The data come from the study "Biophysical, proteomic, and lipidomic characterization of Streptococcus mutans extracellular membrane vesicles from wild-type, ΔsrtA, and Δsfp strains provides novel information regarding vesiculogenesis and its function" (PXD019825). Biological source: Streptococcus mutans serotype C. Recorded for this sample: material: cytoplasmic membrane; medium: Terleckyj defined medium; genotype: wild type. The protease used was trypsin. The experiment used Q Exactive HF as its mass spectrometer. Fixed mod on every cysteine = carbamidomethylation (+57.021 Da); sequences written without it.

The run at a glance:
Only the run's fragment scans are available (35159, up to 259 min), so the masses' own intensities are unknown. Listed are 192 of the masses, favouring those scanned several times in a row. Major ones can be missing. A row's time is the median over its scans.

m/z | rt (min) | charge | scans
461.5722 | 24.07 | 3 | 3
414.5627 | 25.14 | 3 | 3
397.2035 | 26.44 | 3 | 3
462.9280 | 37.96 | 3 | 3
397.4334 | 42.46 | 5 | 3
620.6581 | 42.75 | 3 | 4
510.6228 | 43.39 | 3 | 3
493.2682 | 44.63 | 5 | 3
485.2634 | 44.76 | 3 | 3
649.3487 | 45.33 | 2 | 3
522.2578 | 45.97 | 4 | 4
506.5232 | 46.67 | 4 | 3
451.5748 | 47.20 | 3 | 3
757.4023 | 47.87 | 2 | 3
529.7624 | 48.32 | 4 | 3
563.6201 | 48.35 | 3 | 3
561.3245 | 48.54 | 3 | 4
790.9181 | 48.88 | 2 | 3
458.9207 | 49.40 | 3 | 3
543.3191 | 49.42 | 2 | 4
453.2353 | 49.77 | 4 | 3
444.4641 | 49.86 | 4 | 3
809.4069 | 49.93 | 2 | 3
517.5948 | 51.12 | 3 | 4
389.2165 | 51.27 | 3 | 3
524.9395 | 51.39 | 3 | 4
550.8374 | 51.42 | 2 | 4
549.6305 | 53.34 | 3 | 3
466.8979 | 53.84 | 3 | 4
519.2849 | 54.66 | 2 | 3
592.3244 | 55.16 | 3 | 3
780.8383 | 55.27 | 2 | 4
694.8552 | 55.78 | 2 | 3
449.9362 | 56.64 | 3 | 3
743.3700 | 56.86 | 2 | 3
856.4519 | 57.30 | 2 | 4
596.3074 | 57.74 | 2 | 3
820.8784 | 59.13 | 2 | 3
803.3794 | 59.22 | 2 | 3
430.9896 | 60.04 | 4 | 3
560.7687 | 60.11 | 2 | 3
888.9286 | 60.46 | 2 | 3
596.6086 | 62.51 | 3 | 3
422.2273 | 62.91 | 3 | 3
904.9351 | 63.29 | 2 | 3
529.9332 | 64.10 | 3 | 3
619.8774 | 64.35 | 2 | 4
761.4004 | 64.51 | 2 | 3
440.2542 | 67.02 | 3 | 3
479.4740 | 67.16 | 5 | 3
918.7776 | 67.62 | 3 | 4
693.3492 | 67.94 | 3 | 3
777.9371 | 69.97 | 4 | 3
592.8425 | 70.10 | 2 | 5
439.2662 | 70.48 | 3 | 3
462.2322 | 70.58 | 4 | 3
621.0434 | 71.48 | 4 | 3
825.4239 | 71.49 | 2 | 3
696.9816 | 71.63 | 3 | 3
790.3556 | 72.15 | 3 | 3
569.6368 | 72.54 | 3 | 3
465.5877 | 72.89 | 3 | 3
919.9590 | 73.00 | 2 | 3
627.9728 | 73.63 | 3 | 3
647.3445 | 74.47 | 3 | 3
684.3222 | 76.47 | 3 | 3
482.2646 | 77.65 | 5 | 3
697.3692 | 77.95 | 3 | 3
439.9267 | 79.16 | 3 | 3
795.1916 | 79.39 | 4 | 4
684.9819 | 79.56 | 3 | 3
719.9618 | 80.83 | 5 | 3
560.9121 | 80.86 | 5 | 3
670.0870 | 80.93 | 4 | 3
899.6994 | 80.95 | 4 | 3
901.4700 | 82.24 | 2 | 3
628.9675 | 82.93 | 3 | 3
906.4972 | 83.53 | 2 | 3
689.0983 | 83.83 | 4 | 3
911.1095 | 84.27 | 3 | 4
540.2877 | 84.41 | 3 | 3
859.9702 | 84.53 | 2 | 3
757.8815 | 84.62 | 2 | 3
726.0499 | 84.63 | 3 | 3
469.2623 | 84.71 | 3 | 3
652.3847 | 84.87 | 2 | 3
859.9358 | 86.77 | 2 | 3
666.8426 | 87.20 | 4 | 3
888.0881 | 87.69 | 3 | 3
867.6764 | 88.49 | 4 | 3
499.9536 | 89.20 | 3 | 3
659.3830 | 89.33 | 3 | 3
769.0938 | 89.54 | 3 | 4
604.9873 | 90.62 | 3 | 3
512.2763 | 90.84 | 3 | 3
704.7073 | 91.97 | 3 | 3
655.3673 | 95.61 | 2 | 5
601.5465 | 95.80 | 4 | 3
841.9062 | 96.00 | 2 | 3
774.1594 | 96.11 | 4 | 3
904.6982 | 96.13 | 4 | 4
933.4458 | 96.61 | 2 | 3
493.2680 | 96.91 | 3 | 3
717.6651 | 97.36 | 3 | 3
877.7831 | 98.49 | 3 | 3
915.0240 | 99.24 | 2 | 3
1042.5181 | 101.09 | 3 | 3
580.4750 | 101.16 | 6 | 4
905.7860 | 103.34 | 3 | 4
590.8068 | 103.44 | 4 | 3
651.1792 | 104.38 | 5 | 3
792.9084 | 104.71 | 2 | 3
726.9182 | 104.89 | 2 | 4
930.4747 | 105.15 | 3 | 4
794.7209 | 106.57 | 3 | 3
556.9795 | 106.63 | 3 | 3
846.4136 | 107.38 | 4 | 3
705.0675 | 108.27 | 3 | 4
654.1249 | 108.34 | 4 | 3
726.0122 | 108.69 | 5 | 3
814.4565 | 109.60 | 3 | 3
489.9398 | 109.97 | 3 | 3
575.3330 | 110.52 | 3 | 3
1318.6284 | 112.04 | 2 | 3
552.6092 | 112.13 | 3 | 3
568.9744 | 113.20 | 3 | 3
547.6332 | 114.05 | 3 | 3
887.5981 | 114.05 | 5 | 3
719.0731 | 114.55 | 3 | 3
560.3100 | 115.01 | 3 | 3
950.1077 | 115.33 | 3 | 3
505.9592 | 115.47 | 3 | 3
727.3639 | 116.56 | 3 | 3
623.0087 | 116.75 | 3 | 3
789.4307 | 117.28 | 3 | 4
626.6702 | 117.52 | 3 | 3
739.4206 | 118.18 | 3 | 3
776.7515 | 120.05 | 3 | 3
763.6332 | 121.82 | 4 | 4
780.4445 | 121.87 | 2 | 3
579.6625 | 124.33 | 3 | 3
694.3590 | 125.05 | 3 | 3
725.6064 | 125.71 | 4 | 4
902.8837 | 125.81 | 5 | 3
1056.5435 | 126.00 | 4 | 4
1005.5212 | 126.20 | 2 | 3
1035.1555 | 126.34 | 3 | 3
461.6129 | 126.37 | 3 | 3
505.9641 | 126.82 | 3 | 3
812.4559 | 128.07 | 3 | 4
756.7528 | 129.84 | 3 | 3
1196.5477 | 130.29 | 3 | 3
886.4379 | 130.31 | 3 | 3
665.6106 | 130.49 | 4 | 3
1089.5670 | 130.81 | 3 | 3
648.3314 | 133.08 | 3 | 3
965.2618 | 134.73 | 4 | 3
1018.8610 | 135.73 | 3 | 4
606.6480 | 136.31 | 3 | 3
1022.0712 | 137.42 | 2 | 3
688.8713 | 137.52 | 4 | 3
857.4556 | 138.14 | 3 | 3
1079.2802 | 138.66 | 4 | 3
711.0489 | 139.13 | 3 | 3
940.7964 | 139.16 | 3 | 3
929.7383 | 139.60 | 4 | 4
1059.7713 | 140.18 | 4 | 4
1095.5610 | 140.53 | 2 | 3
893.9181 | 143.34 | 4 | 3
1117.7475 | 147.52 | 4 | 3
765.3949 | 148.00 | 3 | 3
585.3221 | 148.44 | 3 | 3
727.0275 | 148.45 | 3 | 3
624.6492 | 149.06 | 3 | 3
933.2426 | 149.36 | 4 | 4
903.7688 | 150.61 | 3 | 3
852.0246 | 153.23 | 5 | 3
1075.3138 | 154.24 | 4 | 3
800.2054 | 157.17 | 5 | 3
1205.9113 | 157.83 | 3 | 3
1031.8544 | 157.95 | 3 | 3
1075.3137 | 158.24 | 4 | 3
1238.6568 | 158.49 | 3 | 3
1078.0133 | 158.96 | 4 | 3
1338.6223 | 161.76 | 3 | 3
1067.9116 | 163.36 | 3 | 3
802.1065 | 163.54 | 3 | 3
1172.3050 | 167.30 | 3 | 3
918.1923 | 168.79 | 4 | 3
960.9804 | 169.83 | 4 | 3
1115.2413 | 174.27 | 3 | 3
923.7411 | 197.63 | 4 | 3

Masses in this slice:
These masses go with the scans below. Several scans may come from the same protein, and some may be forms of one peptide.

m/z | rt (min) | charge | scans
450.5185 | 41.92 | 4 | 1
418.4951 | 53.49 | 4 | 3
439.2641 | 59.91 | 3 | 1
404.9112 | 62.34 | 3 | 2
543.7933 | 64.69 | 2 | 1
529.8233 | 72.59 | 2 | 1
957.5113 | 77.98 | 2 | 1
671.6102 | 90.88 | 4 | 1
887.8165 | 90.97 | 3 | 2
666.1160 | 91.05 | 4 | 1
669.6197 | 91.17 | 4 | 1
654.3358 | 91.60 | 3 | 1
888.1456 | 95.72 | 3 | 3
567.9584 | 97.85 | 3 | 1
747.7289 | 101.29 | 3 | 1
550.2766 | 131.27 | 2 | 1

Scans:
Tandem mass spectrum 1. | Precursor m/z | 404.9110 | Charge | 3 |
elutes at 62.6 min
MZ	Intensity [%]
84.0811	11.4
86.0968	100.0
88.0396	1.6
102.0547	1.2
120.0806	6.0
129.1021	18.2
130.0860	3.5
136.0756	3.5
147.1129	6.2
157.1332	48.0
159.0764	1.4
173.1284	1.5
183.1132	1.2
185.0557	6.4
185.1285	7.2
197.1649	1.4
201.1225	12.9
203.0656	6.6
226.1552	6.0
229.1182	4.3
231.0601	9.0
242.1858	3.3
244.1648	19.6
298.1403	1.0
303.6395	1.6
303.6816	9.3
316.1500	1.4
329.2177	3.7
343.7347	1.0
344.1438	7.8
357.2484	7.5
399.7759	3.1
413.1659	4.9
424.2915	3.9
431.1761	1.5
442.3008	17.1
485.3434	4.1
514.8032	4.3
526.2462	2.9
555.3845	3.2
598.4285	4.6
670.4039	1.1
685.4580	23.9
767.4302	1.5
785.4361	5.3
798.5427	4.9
Top candidate: ALDDISLKLPK
Certainty: very high, 99%
Other candidates: none found
Marked peaks: 147.1129 = y1, 244.1648 = y2, 357.2484 = y3, 485.3434 = y4, 598.4285 = y5, 685.4580 = y6, 798.5427 = y7, 399.7759 = y7^2+, 514.8032 = y9^2+, 185.1285 = b2, 129.1021 = y1-H2O, 130.0860 = y1-NH3, 226.1552 = y2-H2O, 157.1332 = a2, 173.1284 = internal IS-CO, 183.1132 = internal IS-H2O, 201.1225 = internal IS, 203.0656 = internal DD-CO, 229.1182 = internal LD, 231.0601 = internal DD, 242.1858 = internal LK, 298.1403 = internal DIS-H2O, 316.1500 = internal DIS, 329.2177 = internal SLK, 344.1438 = internal LDD, 431.1761 = internal DDIS, 442.3008 = internal ISLK, 84.0811 = Imm-K-NH3, 86.0968 = Imm-L/I, 88.0396 = Imm-D

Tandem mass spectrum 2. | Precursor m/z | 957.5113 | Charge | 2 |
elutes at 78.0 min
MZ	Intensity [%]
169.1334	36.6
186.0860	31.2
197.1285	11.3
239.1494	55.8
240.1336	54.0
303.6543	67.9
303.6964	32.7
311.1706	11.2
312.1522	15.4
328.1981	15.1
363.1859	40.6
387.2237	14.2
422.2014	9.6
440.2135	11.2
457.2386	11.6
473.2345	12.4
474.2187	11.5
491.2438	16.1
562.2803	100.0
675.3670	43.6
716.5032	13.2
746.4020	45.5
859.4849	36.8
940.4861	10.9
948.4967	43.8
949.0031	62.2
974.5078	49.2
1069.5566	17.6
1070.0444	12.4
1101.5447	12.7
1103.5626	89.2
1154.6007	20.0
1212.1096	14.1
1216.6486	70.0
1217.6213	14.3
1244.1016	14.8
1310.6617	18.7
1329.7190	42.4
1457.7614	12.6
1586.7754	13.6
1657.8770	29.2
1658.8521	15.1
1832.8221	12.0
Top candidate: QKAEQLLEDLAIAQSEK
Certainty: very high, 99%
Other candidates: none found
Marked peaks: 363.1859 = y3, 491.2438 = y4, 562.2803 = y5, 675.3670 = y6, 746.4020 = y7, 859.4849 = y8, 974.5078 = y9, 1103.5626 = y10, 1216.6486 = y11, 1329.7190 = y12, 1457.7614 = y13, 1657.8770 = y15, 328.1981 = b3, 457.2386 = b4, 473.2345 = y4-H2O, 474.2187 = y4-NH3, 239.1494 = b2-H2O, 240.1336 = b2-NH3, 311.1706 = b3-NH3, 440.2135 = b4-NH3, 948.4967 = prec-H2O^2+, 949.0031 = prec-NH3^2+

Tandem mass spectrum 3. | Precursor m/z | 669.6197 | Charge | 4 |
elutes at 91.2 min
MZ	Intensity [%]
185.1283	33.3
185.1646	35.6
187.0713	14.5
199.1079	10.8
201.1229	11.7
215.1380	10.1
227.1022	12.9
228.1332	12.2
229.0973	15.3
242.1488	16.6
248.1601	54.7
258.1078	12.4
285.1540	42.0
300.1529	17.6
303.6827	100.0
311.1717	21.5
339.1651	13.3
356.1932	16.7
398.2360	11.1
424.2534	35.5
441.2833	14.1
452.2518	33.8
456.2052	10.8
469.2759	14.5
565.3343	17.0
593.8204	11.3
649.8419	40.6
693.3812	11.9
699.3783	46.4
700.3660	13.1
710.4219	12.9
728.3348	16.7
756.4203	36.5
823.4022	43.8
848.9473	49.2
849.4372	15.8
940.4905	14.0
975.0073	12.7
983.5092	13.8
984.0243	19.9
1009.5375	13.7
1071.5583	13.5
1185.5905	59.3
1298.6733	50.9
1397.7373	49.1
Top candidate: LANGLLQPTAGEIVINGLRPCPE(me)TK
Certainty: very low, 30%
Other candidates: LANGLLQPTAGEIVINGLR(me)PCPETK (very low, 5%)
The peaks do not settle the modification site.
Marked peaks under the best match: 248.1601 = y2, 1071.5583 = y9, 1185.5905 = y10, 1298.6733 = y11, 649.8419 = y11^2+, 1397.7373 = y12, 699.3783 = y12^2+, 848.9473 = y15^2+, 983.5092 = y18^2+, 185.1283 = b2, 356.1932 = b4, 469.2759 = b5, 710.4219 = b7, 728.3348 = y6-NH3, 975.0073 = y18-NH3^2+, 339.1651 = b4-NH3, 452.2518 = b5-NH3, 565.3343 = b6-NH3, 693.3812 = b7-NH3, 187.0713 = internal GE, 199.1079 = internal PT, 228.1332 = internal IN, 242.1488 = internal LQ, 258.1078 = internal AGE, 285.1540 = internal NGL, 300.1529 = internal GEI, 398.2360 = internal NGLL, 456.2052 = internal PTAGE

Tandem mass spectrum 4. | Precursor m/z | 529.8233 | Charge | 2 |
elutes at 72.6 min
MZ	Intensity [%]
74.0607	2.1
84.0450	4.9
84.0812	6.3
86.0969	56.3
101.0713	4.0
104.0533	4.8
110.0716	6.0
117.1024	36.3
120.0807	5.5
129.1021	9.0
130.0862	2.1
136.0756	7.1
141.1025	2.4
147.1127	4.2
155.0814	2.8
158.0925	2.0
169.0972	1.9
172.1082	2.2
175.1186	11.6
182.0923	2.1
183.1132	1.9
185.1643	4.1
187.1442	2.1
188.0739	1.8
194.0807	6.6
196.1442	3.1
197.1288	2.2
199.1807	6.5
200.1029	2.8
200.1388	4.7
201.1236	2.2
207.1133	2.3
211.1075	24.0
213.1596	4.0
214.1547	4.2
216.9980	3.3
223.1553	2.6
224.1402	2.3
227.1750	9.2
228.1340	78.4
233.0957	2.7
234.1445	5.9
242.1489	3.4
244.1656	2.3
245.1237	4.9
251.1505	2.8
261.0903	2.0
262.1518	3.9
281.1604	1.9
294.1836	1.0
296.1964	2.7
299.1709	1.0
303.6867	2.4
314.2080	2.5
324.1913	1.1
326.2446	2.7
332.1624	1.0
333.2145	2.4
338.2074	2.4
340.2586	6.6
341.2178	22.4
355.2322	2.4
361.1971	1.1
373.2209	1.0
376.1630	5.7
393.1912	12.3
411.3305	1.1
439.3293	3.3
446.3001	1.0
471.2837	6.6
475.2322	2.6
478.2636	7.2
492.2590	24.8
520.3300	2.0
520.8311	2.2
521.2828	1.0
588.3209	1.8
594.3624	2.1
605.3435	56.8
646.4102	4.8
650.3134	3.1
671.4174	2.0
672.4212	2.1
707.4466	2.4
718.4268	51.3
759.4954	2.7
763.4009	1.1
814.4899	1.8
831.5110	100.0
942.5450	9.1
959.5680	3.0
Top candidate: VQLILVMSR
Certainty: very high, 99%
Other candidates: none found
Marked peaks: 175.1186 = y1, 262.1518 = y2, 393.1912 = y3, 492.2590 = y4, 605.3435 = y5, 718.4268 = y6, 831.5110 = y7, 959.5680 = y8, 228.1340 = b2, 341.2178 = b3, 158.0925 = y1-NH3, 245.1237 = y2-NH3, 376.1630 = y3-NH3, 475.2322 = y4-NH3, 588.3209 = y5-NH3, 814.4899 = y7-NH3, 942.5450 = y8-NH3, 471.2837 = y8-H2O^2+, 211.1075 = b2-NH3, 324.1913 = b3-NH3, 200.1388 = a2, 185.1643 = internal LV-CO, 199.1807 = internal LI-CO, 213.1596 = internal LV, 214.1547 = internal QL-CO, 227.1750 = internal LI, 242.1489 = internal QL, 326.2446 = internal ILV, 340.2586 = internal LIL, 355.2322 = internal QLI, 439.3293 = internal LILV, 84.0450 = Imm-Q-NH3, 86.0969 = Imm-L/I, 101.0713 = Imm-Q, 104.0533 = Imm-M

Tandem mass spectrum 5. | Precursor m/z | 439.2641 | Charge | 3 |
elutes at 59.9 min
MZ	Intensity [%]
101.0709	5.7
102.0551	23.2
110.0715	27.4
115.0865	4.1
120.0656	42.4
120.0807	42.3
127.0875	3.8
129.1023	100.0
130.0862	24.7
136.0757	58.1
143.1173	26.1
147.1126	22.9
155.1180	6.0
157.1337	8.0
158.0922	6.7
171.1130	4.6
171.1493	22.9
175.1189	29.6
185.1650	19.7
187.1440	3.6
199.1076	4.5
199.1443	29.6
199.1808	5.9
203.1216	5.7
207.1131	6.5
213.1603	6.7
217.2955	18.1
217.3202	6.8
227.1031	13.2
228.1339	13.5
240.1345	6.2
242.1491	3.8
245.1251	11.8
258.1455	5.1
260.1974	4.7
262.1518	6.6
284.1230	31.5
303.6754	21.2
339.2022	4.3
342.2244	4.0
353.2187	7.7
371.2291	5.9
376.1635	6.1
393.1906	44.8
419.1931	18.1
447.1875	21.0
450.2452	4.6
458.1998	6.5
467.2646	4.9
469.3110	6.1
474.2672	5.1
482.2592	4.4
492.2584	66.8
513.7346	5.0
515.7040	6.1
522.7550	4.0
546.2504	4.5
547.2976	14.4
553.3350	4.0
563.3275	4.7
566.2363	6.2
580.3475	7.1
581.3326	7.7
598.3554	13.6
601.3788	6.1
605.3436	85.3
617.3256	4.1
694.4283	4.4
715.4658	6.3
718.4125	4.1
Against scan 4, the neutral mass is about 257.14 Da heavier. Shared peaks include scan 4's y1, y2, y3, y4 and y5. Moved by the same mass: that scan's b3 to 598.3554 (b5 here).
Top candidate: EKVQLILVMSR
Certainty: very high, 99%
Other candidates: none found
Marked peaks: 175.1189 = y1, 262.1518 = y2, 393.1906 = y3, 492.2584 = y4, 605.3436 = y5, 258.1455 = b2, 598.3554 = b5, 158.0922 = y1-NH3, 245.1251 = y2-NH3, 376.1635 = y3-NH3, 240.1345 = b2-H2O, 339.2022 = b3-H2O, 467.2646 = b4-H2O, 580.3475 = b5-H2O, 581.3326 = b5-NH3, 102.0551 = a1, 469.3110 = internal KVQL, 101.0709 = Imm-Q

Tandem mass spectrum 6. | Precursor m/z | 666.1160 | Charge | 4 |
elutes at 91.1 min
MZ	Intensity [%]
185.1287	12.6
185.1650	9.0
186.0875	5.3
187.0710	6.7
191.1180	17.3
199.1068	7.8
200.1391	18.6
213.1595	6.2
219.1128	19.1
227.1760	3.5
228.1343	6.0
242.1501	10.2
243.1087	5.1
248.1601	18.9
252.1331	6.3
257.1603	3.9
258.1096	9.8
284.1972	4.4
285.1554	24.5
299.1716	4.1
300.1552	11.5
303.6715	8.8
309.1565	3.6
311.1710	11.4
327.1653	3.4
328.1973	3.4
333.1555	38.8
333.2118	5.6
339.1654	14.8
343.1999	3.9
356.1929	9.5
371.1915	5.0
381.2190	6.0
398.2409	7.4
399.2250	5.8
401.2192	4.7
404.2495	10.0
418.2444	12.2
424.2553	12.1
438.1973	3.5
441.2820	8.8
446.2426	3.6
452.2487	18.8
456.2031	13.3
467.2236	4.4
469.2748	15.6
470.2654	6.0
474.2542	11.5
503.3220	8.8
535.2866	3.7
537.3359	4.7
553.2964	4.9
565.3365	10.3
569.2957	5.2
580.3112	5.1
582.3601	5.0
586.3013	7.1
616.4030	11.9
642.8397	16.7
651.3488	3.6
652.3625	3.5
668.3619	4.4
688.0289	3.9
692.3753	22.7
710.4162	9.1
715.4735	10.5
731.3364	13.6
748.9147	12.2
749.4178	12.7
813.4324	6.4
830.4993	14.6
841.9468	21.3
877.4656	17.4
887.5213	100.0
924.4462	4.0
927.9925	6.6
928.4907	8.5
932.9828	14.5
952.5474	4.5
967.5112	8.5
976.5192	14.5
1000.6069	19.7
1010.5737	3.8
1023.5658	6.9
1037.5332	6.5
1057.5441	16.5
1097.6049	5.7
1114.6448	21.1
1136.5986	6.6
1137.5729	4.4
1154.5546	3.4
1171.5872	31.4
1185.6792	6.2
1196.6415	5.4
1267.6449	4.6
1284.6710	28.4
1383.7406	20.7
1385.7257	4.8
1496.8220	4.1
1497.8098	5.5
Top candidate: LANGLLQPTAGEIVINGLRPCPETK
Certainty: very high, 99%
Other candidates: none found
Marked peaks: 248.1601 = y2, 474.2542 = y4, 731.3364 = y6, 1057.5441 = y9, 1171.5872 = y10, 586.3013 = y10^2+, 1284.6710 = y11, 642.8397 = y11^2+, 1383.7406 = y12, 692.3753 = y12^2+, 1496.8220 = y13, 748.9147 = y13^2+, 813.4324 = y14^2+, 841.9468 = y15^2+, 877.4656 = y16^2+, 927.9925 = y17^2+, 976.5192 = y18^2+, 651.3488 = y18^3+, 185.1287 = b2, 299.1716 = b3, 356.1929 = b4, 469.2748 = b5, 582.3601 = b6, 710.4162 = b7, 1154.5546 = y10-NH3, 1267.6449 = y11-NH3, 967.5112 = y18-H2O^2+, 339.1654 = b4-NH3, 452.2487 = b5-NH3, 565.3365 = b6-NH3, 328.1973 = a4, 441.2820 = a5, 243.1087 = internal ANG, 258.1096 = internal AGE, 284.1972 = internal GLL, 285.1554 = internal NGL, 300.1552 = internal GEI, 309.1565 = internal QPT-H2O, 327.1653 = internal QPT, 371.1915 = internal AGEI, 398.2409 = internal NGLL, 399.2250 = internal GEIV, 569.2957 = internal PTAGEI, 749.4178 = y13^2+ M+1, 928.4907 = y17^2+ M+1
Further peaks fit a co-eluting peptide: FANIGDVIVASVK (2+, m/z 666.88): 219.1128 = b2, 333.1555 = b3, 333.2118 = y3, 404.2495 = y4, 446.2426 = b4, 503.3220 = y5, 616.4030 = y6, 715.4735 = y7, 830.4993 = y8, 887.5213 = y9, 1000.6069 = y10, 1114.6448 = y11, 1185.6792 = y12

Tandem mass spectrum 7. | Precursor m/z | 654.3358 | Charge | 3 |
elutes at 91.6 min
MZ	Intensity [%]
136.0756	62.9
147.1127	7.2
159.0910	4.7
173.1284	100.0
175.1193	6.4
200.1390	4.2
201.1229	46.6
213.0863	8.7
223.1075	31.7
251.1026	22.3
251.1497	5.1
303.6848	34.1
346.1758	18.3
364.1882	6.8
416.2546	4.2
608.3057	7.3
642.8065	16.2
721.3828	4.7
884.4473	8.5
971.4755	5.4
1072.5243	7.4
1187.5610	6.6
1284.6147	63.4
Top candidate: SLISYLPDTSYLSDKMK
Certainty: very high, 99%
Other candidates: none found
Marked peaks: 147.1127 = y1, 608.3057 = y5, 721.3828 = y6, 884.4473 = y7, 971.4755 = y8, 1072.5243 = y9, 1187.5610 = y10, 1284.6147 = y11, 642.8065 = y11^2+, 201.1229 = b2, 173.1284 = a2, 213.0863 = internal PD, 223.1075 = internal SY-CO, 251.1026 = internal SY, 346.1758 = internal ISY-H2O, 364.1882 = internal ISY, 136.0756 = Imm-Y

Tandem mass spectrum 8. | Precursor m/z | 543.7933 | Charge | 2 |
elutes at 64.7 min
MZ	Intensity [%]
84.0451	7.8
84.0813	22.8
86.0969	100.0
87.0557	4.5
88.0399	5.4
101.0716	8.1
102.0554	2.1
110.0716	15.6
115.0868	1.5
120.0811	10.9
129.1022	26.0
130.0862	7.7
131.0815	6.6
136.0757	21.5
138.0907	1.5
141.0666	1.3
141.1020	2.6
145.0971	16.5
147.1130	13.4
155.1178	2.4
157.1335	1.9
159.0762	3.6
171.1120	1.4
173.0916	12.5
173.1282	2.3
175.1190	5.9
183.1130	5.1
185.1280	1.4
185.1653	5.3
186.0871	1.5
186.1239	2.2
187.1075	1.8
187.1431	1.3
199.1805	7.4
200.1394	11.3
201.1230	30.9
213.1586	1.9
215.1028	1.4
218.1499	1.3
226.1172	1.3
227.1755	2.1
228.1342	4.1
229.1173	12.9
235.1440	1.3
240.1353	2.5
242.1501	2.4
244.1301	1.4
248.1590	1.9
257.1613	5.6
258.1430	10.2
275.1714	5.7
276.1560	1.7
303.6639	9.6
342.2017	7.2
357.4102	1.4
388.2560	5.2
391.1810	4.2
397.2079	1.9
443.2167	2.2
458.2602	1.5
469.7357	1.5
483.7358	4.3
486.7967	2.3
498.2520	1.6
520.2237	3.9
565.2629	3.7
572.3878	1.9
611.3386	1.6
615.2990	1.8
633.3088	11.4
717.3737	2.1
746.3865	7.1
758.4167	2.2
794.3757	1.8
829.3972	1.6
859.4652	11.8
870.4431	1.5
Top candidate: NLTFLTSYK
Certainty: very high, 99%
Other candidates: none found
Marked peaks: 147.1130 = y1, 397.2079 = y3, 498.2520 = y4, 611.3386 = y5, 758.4167 = y6, 859.4652 = y7, 228.1342 = b2, 129.1022 = y1-H2O, 130.0862 = y1-NH3, 87.0557 = a1, 200.1394 = a2, 84.0813 = Imm-K-NH3, 86.0969 = Imm-L/I, 120.0811 = Imm-F, 136.0757 = Imm-Y
Further peaks fit a co-eluting peptide: DILIIEDEK (2+, m/z 544.30): 229.1173 = b2, 276.1560 = y2, 342.2017 = b3, 391.1810 = y3, 520.2237 = y4, 633.3088 = y5

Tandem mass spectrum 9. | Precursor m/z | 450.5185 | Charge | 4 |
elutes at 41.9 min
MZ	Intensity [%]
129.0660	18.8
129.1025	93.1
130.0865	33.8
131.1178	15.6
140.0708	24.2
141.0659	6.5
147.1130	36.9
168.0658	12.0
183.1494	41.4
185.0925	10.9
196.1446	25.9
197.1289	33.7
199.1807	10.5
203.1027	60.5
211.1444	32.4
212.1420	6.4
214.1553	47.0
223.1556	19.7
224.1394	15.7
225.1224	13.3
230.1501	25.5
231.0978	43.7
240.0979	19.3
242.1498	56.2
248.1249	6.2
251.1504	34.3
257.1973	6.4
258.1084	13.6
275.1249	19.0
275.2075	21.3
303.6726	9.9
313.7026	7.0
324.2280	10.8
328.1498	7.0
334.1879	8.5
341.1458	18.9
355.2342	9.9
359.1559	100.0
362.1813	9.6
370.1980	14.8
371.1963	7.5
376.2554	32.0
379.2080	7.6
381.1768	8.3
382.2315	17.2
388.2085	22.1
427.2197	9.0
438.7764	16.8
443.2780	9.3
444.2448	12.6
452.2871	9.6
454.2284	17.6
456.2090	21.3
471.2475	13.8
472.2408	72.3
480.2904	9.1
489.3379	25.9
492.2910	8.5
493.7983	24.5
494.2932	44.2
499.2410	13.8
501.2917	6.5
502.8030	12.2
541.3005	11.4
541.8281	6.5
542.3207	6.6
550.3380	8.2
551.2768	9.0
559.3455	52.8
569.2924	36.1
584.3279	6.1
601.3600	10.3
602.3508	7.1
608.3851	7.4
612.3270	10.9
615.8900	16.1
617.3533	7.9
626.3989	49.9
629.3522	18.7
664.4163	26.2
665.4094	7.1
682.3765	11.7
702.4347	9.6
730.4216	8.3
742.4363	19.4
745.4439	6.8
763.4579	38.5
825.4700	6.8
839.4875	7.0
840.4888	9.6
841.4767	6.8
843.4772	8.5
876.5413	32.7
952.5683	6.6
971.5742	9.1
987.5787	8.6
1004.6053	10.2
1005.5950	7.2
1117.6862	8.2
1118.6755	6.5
Top candidate: TEQLPLLQLHHITKK
Certainty: very high, 99%
Other candidates: none found
Marked peaks: 147.1130 = y1, 275.2075 = y2, 376.2554 = y3, 489.3379 = y4, 626.3989 = y5, 313.7026 = y5^2+, 763.4579 = y6, 382.2315 = y6^2+, 876.5413 = y7, 438.7764 = y7^2+, 1004.6053 = y8, 502.8030 = y8^2+, 1117.6862 = y9, 559.3455 = y9^2+, 615.8900 = y10^2+, 664.4163 = y11^2+, 443.2780 = y11^3+, 231.0978 = b2, 359.1559 = b3, 472.2408 = b4, 569.2924 = b5, 682.3765 = b6, 129.1025 = y1-H2O, 130.0865 = y1-NH3, 257.1973 = y2-H2O, 608.3851 = y5-H2O, 745.4439 = y6-H2O, 987.5787 = y8-NH3, 493.7983 = y8-H2O^2+, 494.2932 = y8-NH3^2+, 550.3380 = y9-H2O^2+, 341.1458 = b3-H2O, 454.2284 = b4-H2O, 551.2768 = b5-H2O, 203.1027 = a2, 444.2448 = a4, 541.3005 = a5, 183.1494 = internal LP-CO, 211.1444 = internal LP, 214.1553 = internal QL-CO, 223.1556 = internal LH-CO, 230.1501 = internal TK, 240.0979 = internal EQ-H2O, 242.1498 = internal QL, 251.1504 = internal LH, 258.1084 = internal EQ, 275.1249 = internal HH, 324.2280 = internal LPL, 355.2342 = internal LLQ, 379.2080 = internal QLH, 388.2085 = internal LHH, 452.2871 = internal QLPL, 480.2904 = internal HITK, 492.2910 = internal LQLH, 501.2917 = internal LHHI, 702.4347 = internal PLLQLH

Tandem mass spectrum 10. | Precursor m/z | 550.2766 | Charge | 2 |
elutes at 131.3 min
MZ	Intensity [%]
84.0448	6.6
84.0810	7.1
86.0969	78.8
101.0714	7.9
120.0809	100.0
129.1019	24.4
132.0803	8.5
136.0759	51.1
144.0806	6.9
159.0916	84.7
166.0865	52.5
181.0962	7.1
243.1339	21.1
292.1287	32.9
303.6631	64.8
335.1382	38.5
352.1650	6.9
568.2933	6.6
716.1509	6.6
Top candidate: YQLELTWF
Certainty: high, 90%
Other candidates: none found
Marked peaks: 166.0865 = y1, 352.1650 = y2, 292.1287 = b2, 243.1339 = internal LE, 84.0448 = Imm-E-H2O, 86.0969 = Imm-L/I, 101.0714 = Imm-Q, 120.0809 = Imm-F, 136.0759 = Imm-Y, 159.0916 = Imm-W

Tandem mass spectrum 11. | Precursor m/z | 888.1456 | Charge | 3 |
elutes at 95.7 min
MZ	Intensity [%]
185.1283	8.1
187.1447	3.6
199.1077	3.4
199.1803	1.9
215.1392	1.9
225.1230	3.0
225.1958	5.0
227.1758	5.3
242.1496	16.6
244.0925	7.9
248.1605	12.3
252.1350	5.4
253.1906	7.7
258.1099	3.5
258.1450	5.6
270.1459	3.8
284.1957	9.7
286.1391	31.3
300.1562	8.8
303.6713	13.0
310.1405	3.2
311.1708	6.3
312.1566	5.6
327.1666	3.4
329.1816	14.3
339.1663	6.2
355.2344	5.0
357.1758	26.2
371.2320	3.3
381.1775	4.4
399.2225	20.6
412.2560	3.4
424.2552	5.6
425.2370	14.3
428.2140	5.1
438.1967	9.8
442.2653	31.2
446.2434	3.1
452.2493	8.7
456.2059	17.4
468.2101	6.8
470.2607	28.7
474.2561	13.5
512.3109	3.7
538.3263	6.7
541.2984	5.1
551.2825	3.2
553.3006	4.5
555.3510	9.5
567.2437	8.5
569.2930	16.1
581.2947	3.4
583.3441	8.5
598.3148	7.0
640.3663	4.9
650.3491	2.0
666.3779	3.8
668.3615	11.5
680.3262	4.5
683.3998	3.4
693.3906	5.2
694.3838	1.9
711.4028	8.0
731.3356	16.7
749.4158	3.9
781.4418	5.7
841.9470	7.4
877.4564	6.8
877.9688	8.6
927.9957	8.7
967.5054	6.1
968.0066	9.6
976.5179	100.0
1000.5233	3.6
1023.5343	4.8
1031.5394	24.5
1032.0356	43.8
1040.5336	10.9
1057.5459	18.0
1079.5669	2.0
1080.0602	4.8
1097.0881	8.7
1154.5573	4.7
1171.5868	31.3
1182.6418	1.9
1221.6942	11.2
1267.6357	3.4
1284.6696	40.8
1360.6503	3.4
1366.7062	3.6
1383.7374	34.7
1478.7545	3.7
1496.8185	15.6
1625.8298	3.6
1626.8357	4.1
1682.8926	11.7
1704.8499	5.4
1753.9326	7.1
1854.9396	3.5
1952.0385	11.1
Compared with scan 6, this peptide measures about 0.98 Da heavier. Recurring here: scan 6's y10, y11, y12, y13, y15^2+, y16^2+, y17^2+ and y18^2+. Shifted by that mass: scan 6's b3 to 300.1562, b4 to 357.1758, b5 to 470.2607, b6 to 583.3441, b7 to 711.4028.
Top candidate: LAN(deam)GLLQPTAGEIVINGLRPCPETK
Certainty: very high, 99%
Other candidates: none found
Marked peaks: 248.1605 = y2, 474.2561 = y4, 731.3356 = y6, 1000.5233 = y8, 1057.5459 = y9, 1171.5868 = y10, 1284.6696 = y11, 1383.7374 = y12, 1496.8185 = y13, 1682.8926 = y15, 841.9470 = y15^2+, 1753.9326 = y16, 877.4564 = y16^2+, 927.9957 = y17^2+, 1952.0385 = y18, 976.5179 = y18^2+, 1040.5336 = y19^2+, 1097.0881 = y20^2+, 185.1283 = b2, 300.1562 = b3, 357.1758 = b4, 470.2607 = b5, 583.3441 = b6, 711.4028 = b7, 1154.5573 = y10-NH3, 1267.6357 = y11-NH3, 1366.7062 = y12-NH3, 967.5054 = y18-H2O^2+, 968.0066 = y18-NH3^2+, 1031.5394 = y19-H2O^2+, 1032.0356 = y19-NH3^2+, 339.1663 = b4-H2O, 452.2493 = b5-H2O, 693.3906 = b7-H2O, 694.3838 = b7-NH3, 329.1816 = a4, 442.2653 = a5, 555.3510 = a6, 199.1077 = internal PT, 199.1803 = internal LL-CO, 227.1758 = internal LL, 242.1496 = internal LQ, 244.0925 = internal AN(deam)G, 252.1350 = internal PTA-H2O, 258.1099 = internal AGE, 270.1459 = internal PTA, 284.1957 = internal GLL, 286.1391 = internal N(deam)GL, 327.1666 = internal QPT, 355.2344 = internal LLQ, 399.2225 = internal N(deam)GLL, 412.2560 = internal GLLQ, 456.2059 = internal PTAGE, 569.2930 = internal PTAGEI

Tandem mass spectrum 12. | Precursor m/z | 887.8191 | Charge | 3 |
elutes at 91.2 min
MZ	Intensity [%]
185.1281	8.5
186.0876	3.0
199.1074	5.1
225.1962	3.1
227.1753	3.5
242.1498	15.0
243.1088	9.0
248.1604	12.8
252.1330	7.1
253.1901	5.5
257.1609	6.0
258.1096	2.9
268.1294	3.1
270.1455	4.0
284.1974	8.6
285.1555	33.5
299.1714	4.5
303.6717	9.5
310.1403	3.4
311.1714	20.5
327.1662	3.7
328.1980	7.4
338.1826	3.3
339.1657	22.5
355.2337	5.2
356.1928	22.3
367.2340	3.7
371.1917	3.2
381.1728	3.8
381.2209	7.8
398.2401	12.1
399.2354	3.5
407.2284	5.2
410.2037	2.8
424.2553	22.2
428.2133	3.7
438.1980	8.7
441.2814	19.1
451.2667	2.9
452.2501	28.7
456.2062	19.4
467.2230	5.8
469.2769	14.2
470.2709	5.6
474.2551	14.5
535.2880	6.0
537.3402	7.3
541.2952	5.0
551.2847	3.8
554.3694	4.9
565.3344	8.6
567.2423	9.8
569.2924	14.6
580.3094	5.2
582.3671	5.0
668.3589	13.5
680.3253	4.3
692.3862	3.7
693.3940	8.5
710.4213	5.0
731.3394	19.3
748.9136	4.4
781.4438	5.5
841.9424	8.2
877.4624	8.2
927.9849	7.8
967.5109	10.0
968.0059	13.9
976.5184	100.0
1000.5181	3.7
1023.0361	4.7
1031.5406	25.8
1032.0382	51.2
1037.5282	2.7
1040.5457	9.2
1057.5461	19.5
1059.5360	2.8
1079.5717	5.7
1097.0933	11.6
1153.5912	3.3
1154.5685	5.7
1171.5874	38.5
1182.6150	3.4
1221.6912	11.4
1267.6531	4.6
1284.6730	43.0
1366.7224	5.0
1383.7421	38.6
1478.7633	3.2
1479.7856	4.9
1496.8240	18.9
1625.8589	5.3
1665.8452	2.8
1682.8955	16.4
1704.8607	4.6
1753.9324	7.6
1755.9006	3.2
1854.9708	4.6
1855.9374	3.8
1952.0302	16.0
Same neutral mass as scan 6, in a different charge state and at about the same time. Recurring here: scan 6's y11, y12, y13, y13^2+, y15^2+, y16^2+, y17^2+ and y18^2+.
Top candidate: LANGLLQPTAGEIVINGLRPCPETK
Certainty: very high, 99%
Other candidates: none found
Marked peaks: 248.1604 = y2, 474.2551 = y4, 731.3394 = y6, 1000.5181 = y8, 1057.5461 = y9, 1171.5874 = y10, 1284.6730 = y11, 1383.7421 = y12, 1496.8240 = y13, 748.9136 = y13^2+, 1625.8589 = y14, 1682.8955 = y15, 841.9424 = y15^2+, 1753.9324 = y16, 877.4624 = y16^2+, 1854.9708 = y17, 927.9849 = y17^2+, 1952.0302 = y18, 976.5184 = y18^2+, 1040.5457 = y19^2+, 1097.0933 = y20^2+, 185.1281 = b2, 299.1714 = b3, 356.1928 = b4, 469.2769 = b5, 582.3671 = b6, 710.4213 = b7, 1154.5685 = y10-NH3, 1267.6531 = y11-NH3, 1366.7224 = y12-NH3, 1479.7856 = y13-NH3, 1665.8452 = y15-NH3, 967.5109 = y18-H2O^2+, 968.0059 = y18-NH3^2+, 1031.5406 = y19-H2O^2+, 1032.0382 = y19-NH3^2+, 338.1826 = b4-H2O, 339.1657 = b4-NH3, 451.2667 = b5-H2O, 452.2501 = b5-NH3, 565.3344 = b6-NH3, 693.3940 = b7-NH3, 328.1980 = a4, 441.2814 = a5, 554.3694 = a6, 186.0876 = internal AN, 199.1074 = internal PT, 227.1753 = internal LL, 242.1498 = internal LQ, 243.1088 = internal ANG, 252.1330 = internal PTA-H2O, 258.1096 = internal AGE, 270.1455 = internal PTA, 284.1974 = internal GLL, 285.1555 = internal NGL, 327.1662 = internal QPT, 355.2337 = internal LLQ, 371.1917 = internal AGEI, 398.2401 = internal NGLL, 456.2062 = internal PTAGE, 569.2924 = internal PTAGEI

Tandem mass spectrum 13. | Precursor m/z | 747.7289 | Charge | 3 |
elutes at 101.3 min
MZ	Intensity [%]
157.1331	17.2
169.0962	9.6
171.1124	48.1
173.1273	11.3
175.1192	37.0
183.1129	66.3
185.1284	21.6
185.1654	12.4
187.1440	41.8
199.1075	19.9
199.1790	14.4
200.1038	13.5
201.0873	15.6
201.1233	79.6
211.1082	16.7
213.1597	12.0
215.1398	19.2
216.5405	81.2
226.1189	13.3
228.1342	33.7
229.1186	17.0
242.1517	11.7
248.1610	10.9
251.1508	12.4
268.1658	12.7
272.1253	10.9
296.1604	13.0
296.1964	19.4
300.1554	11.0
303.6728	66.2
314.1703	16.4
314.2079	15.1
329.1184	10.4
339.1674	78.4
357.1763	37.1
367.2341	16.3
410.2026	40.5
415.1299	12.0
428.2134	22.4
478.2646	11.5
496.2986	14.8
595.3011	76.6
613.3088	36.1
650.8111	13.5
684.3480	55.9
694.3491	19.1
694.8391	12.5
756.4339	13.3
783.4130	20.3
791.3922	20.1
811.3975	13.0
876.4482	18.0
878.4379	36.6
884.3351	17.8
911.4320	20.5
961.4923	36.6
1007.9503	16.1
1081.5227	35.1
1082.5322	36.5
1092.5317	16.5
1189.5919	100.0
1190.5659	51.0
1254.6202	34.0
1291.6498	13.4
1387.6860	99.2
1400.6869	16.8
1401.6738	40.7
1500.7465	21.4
Top candidate: EVQALVTIPTPMGIQHFMTK
Certainty: very high, 99%
Other candidates: none found
Marked peaks: 248.1610 = y2, 791.3922 = y6, 961.4923 = y8, 1092.5317 = y9, 1189.5919 = y10, 595.3011 = y10^2+, 1387.6860 = y12, 694.3491 = y12^2+, 229.1186 = b2, 357.1763 = b3, 428.2134 = b4, 211.1082 = b2-H2O, 339.1674 = b3-H2O, 410.2026 = b4-H2O, 201.1233 = a2, 296.1604 = internal PTP, 296.1964 = internal LVT-H2O, 314.2079 = internal LVT

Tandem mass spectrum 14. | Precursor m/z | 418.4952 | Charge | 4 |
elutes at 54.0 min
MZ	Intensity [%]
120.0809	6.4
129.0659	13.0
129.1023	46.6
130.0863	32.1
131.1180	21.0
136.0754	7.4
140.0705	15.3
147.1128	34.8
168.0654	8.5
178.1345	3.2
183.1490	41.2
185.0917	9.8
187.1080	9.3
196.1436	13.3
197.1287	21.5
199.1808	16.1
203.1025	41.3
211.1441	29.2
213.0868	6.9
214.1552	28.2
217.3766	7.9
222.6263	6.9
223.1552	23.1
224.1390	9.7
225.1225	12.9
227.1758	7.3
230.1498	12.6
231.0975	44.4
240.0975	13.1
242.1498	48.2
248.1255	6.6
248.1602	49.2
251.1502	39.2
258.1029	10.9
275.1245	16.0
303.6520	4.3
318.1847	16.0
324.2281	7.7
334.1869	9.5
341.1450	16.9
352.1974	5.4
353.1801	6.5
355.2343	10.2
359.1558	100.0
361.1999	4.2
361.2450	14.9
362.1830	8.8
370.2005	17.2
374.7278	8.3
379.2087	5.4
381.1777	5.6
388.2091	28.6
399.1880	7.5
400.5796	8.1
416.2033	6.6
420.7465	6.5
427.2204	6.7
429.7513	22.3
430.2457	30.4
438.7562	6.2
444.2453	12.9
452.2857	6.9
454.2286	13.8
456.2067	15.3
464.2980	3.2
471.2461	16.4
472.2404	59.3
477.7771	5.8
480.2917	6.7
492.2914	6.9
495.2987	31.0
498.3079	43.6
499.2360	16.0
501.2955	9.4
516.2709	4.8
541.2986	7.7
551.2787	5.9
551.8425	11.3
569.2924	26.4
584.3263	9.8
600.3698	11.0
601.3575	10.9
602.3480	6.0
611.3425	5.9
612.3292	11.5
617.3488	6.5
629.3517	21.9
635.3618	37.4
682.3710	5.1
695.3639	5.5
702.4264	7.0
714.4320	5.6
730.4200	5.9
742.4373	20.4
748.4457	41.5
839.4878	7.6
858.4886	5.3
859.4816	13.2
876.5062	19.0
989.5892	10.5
Against scan 9, this peptide measures about 128.09 Da lighter. The peaks in common include scan 9's b2, b3, b4, b5, b6 and y1. Shifted by that mass, divided by the ion's charge: scan 9's y3 to 248.1602 (y2 here), y4 to 361.2450 (y3 here), y5 to 498.3079 (y4 here), y6 to 635.3618 (y5 here), y6^2+ to 318.1847 (y5^2+ here).
Top candidate: TEQLPLLQLHHITK
Certainty: very high, 99%
Other candidates: none found
Marked peaks: 147.1128 = y1, 248.1602 = y2, 361.2450 = y3, 498.3079 = y4, 635.3618 = y5, 318.1847 = y5^2+, 748.4457 = y6, 374.7278 = y6^2+, 876.5062 = y7, 438.7562 = y7^2+, 989.5892 = y8, 495.2987 = y8^2+, 551.8425 = y9^2+, 600.3698 = y10^2+, 400.5796 = y10^3+, 231.0975 = b2, 359.1558 = b3, 472.2404 = b4, 569.2924 = b5, 682.3710 = b6, 129.1023 = y1-H2O, 130.0863 = y1-NH3, 230.1498 = y2-H2O, 480.2917 = y4-H2O, 617.3488 = y5-H2O, 858.4886 = y7-H2O, 859.4816 = y7-NH3, 429.7513 = y7-H2O^2+, 430.2457 = y7-NH3^2+, 213.0868 = b2-H2O, 341.1450 = b3-H2O, 454.2286 = b4-H2O, 551.2787 = b5-H2O, 203.1025 = a2, 444.2453 = a4, 541.2986 = a5, 183.1490 = internal LP-CO, 199.1808 = internal LL-CO, 211.1441 = internal LP, 214.1552 = internal QL-CO, 223.1552 = internal LH-CO, 227.1758 = internal LL, 242.1498 = internal QL, 251.1502 = internal LH, 275.1245 = internal HH, 324.2281 = internal LPL, 334.1869 = internal HIT-H2O, 352.1974 = internal HIT, 355.2343 = internal LLQ, 379.2087 = internal QLH, 388.2091 = internal LHH, 452.2857 = internal QLPL, 492.2914 = internal LQLH, 501.2955 = internal LHHI, 516.2709 = internal QLHH, 702.4264 = internal PLLQLH

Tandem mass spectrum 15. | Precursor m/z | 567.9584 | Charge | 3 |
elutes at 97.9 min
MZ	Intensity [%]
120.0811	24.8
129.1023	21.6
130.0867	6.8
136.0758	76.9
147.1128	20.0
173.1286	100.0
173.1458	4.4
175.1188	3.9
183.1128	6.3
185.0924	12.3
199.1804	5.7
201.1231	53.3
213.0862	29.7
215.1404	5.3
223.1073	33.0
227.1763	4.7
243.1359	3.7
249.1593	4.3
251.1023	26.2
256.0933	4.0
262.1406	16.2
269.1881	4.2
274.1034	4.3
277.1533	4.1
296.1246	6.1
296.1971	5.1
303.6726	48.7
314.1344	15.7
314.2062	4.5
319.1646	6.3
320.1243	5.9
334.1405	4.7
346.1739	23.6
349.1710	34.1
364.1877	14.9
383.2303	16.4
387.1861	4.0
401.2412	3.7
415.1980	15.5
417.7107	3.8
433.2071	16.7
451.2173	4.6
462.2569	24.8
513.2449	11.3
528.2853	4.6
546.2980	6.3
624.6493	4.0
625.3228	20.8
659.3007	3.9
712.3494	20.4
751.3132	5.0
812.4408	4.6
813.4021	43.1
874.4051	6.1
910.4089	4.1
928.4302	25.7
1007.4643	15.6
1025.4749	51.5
Compared with scan 7, this peptide measures about 259.13 Da lighter. Shared peaks include that scan's b2 and y1. Shifted by that mass: that scan's y5 to 349.1710 (y3 here), y6 to 462.2569 (y4 here), y7 to 625.3228 (y5 here), y8 to 712.3494 (y6 here), y9 to 813.4021 (y7 here).
Top candidate: SLISYLPDTSYLSDK
Certainty: very high, 99%
Other candidates: none found
Marked peaks: 147.1128 = y1, 262.1406 = y2, 349.1710 = y3, 462.2569 = y4, 625.3228 = y5, 712.3494 = y6, 813.4021 = y7, 928.4302 = y8, 1025.4749 = y9, 513.2449 = y9^2+, 201.1231 = b2, 314.2062 = b3, 401.2412 = b4, 129.1023 = y1-H2O, 130.0867 = y1-NH3, 910.4089 = y8-H2O, 1007.4643 = y9-H2O, 183.1128 = b2-H2O, 296.1971 = b3-H2O, 383.2303 = b4-H2O, 546.2980 = b5-H2O, 173.1286 = a2, 185.0924 = internal PD-CO, 199.1804 = internal LI-CO, 213.0862 = internal PD, 223.1073 = internal SY-CO, 227.1763 = internal LI, 249.1593 = internal YL-CO, 251.1023 = internal SY, 277.1533 = internal YL, 296.1246 = internal PDT-H2O, 314.1344 = internal PDT, 346.1739 = internal ISY-H2O, 364.1877 = internal ISY, 451.2173 = internal SYLS, 136.0758 = Imm-Y

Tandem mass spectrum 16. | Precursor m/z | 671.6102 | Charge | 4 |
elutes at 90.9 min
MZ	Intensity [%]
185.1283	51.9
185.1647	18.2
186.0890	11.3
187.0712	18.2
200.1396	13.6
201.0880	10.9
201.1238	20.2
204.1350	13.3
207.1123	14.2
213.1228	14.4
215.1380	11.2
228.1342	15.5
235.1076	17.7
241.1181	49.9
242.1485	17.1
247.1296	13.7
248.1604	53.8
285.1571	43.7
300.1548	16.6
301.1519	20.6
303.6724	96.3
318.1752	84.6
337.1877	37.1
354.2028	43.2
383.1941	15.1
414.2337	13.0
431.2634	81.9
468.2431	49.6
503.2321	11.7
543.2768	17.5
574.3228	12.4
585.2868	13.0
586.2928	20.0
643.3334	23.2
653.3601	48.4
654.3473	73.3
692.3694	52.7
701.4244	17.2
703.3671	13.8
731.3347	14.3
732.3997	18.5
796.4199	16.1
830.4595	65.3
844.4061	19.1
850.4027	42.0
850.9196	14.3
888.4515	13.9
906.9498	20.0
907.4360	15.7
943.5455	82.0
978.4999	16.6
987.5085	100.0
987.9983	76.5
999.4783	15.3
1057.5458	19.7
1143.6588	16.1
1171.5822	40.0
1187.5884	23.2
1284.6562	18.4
Top candidate: LANGLLQPTAGEIVINGLRPCPETK and a sodium ion in place of a proton (+21.982 Da), position not fixed by the fragments
Certainty: low, 40%
Other candidates: none found
Marked peaks: 248.1604 = y2, 731.3347 = y6, 1057.5458 = y9, 1171.5822 = y10, 586.2928 = y10^2+, 1284.6562 = y11, 692.3694 = y12^2+, 888.4515 = y16^2+, 987.5085 = y18^2+, 643.3334 = y24^4+, 185.1283 = b2, 1187.5884 = b12, 844.4061 = y15-NH3^2+, 978.4999 = y18-H2O^2+

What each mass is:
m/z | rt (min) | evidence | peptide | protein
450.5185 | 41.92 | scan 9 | TEQLPLLQLHHITKK | ABC transporter ATP-binding protein (A0AAX1K3Q0)
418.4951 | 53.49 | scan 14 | TEQLPLLQLHHITK | ABC transporter ATP-binding protein (A0AAX1K3Q0)
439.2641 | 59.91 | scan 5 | EKVQLILVMSR | ABC transporter ATP-binding protein (A0AAX1K3Q0)
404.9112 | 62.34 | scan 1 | ALDDISLKLPK | ABC transporter ATP-binding protein (A0AAX1K3Q0)
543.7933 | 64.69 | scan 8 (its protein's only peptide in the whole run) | NLTFLTSYK | DNA polymerase III subunit delta (A0AAX1K004) (rests on one peptide)
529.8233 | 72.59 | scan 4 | VQLILVMSR | ABC transporter ATP-binding protein (A0AAX1K3Q0)
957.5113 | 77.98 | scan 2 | QKAEQLLEDLAIAQSEK | ABC transporter ATP-binding protein (A0AAX1K3Q0)
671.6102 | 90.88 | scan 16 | LANGLLQPTAGEIVINGLRPCPETK and a sodium ion in place of a proton (+21.982 Da), position not fixed by the fragments (only a guess) | ABC transporter ATP-binding protein (A0AAX1K3Q0), if the peptide is right
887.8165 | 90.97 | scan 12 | LANGLLQPTAGEIVINGLRPCPETK | ABC transporter ATP-binding protein (A0AAX1K3Q0)
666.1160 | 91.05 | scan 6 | LANGLLQPTAGEIVINGLRPCPETK | ABC transporter ATP-binding protein (A0AAX1K3Q0)
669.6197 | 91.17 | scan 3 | LANGLLQPTAGEIVINGLRPCPE(me)TK (only a guess) | ABC transporter ATP-binding protein (A0AAX1K3Q0), if the peptide is right
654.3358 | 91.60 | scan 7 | SLISYLPDTSYLSDKMK | ABC transporter ATP-binding protein (A0AAX1K3Q0)
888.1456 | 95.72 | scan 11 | LAN(deam)GLLQPTAGEIVINGLRPCPETK | ABC transporter ATP-binding protein (A0AAX1K3Q0)
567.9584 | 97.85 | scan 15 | SLISYLPDTSYLSDK | ABC transporter ATP-binding protein (A0AAX1K3Q0)
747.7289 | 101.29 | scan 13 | EVQALVTIPTPMGIQHFMTK | DUF1934 domain-containing protein (A0AAX1K4Z8)
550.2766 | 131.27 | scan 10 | YQLELTWF | DUF1934 domain-containing protein (A0AAX1K4Z8)

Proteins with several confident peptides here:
- Scans 1, 2, 4, 5, 6, 7, 9, 11, 12, 14 and 15: 9 peptides of ABC transporter ATP-binding protein (IGS65_002335, A0AAX1K3Q0). These scans cover residues 2-16, 22-32, 52-93, 111-127 and 137-147 of its 235 residues. Scans 3 and 16 may belong here too.
- Scans 10 and 13: 2 peptides of DUF1934 domain-containing protein (IGS65_004420, A0AAX1K4Z8). These scans cover residues 71-90 and 123-130 of its 130 residues.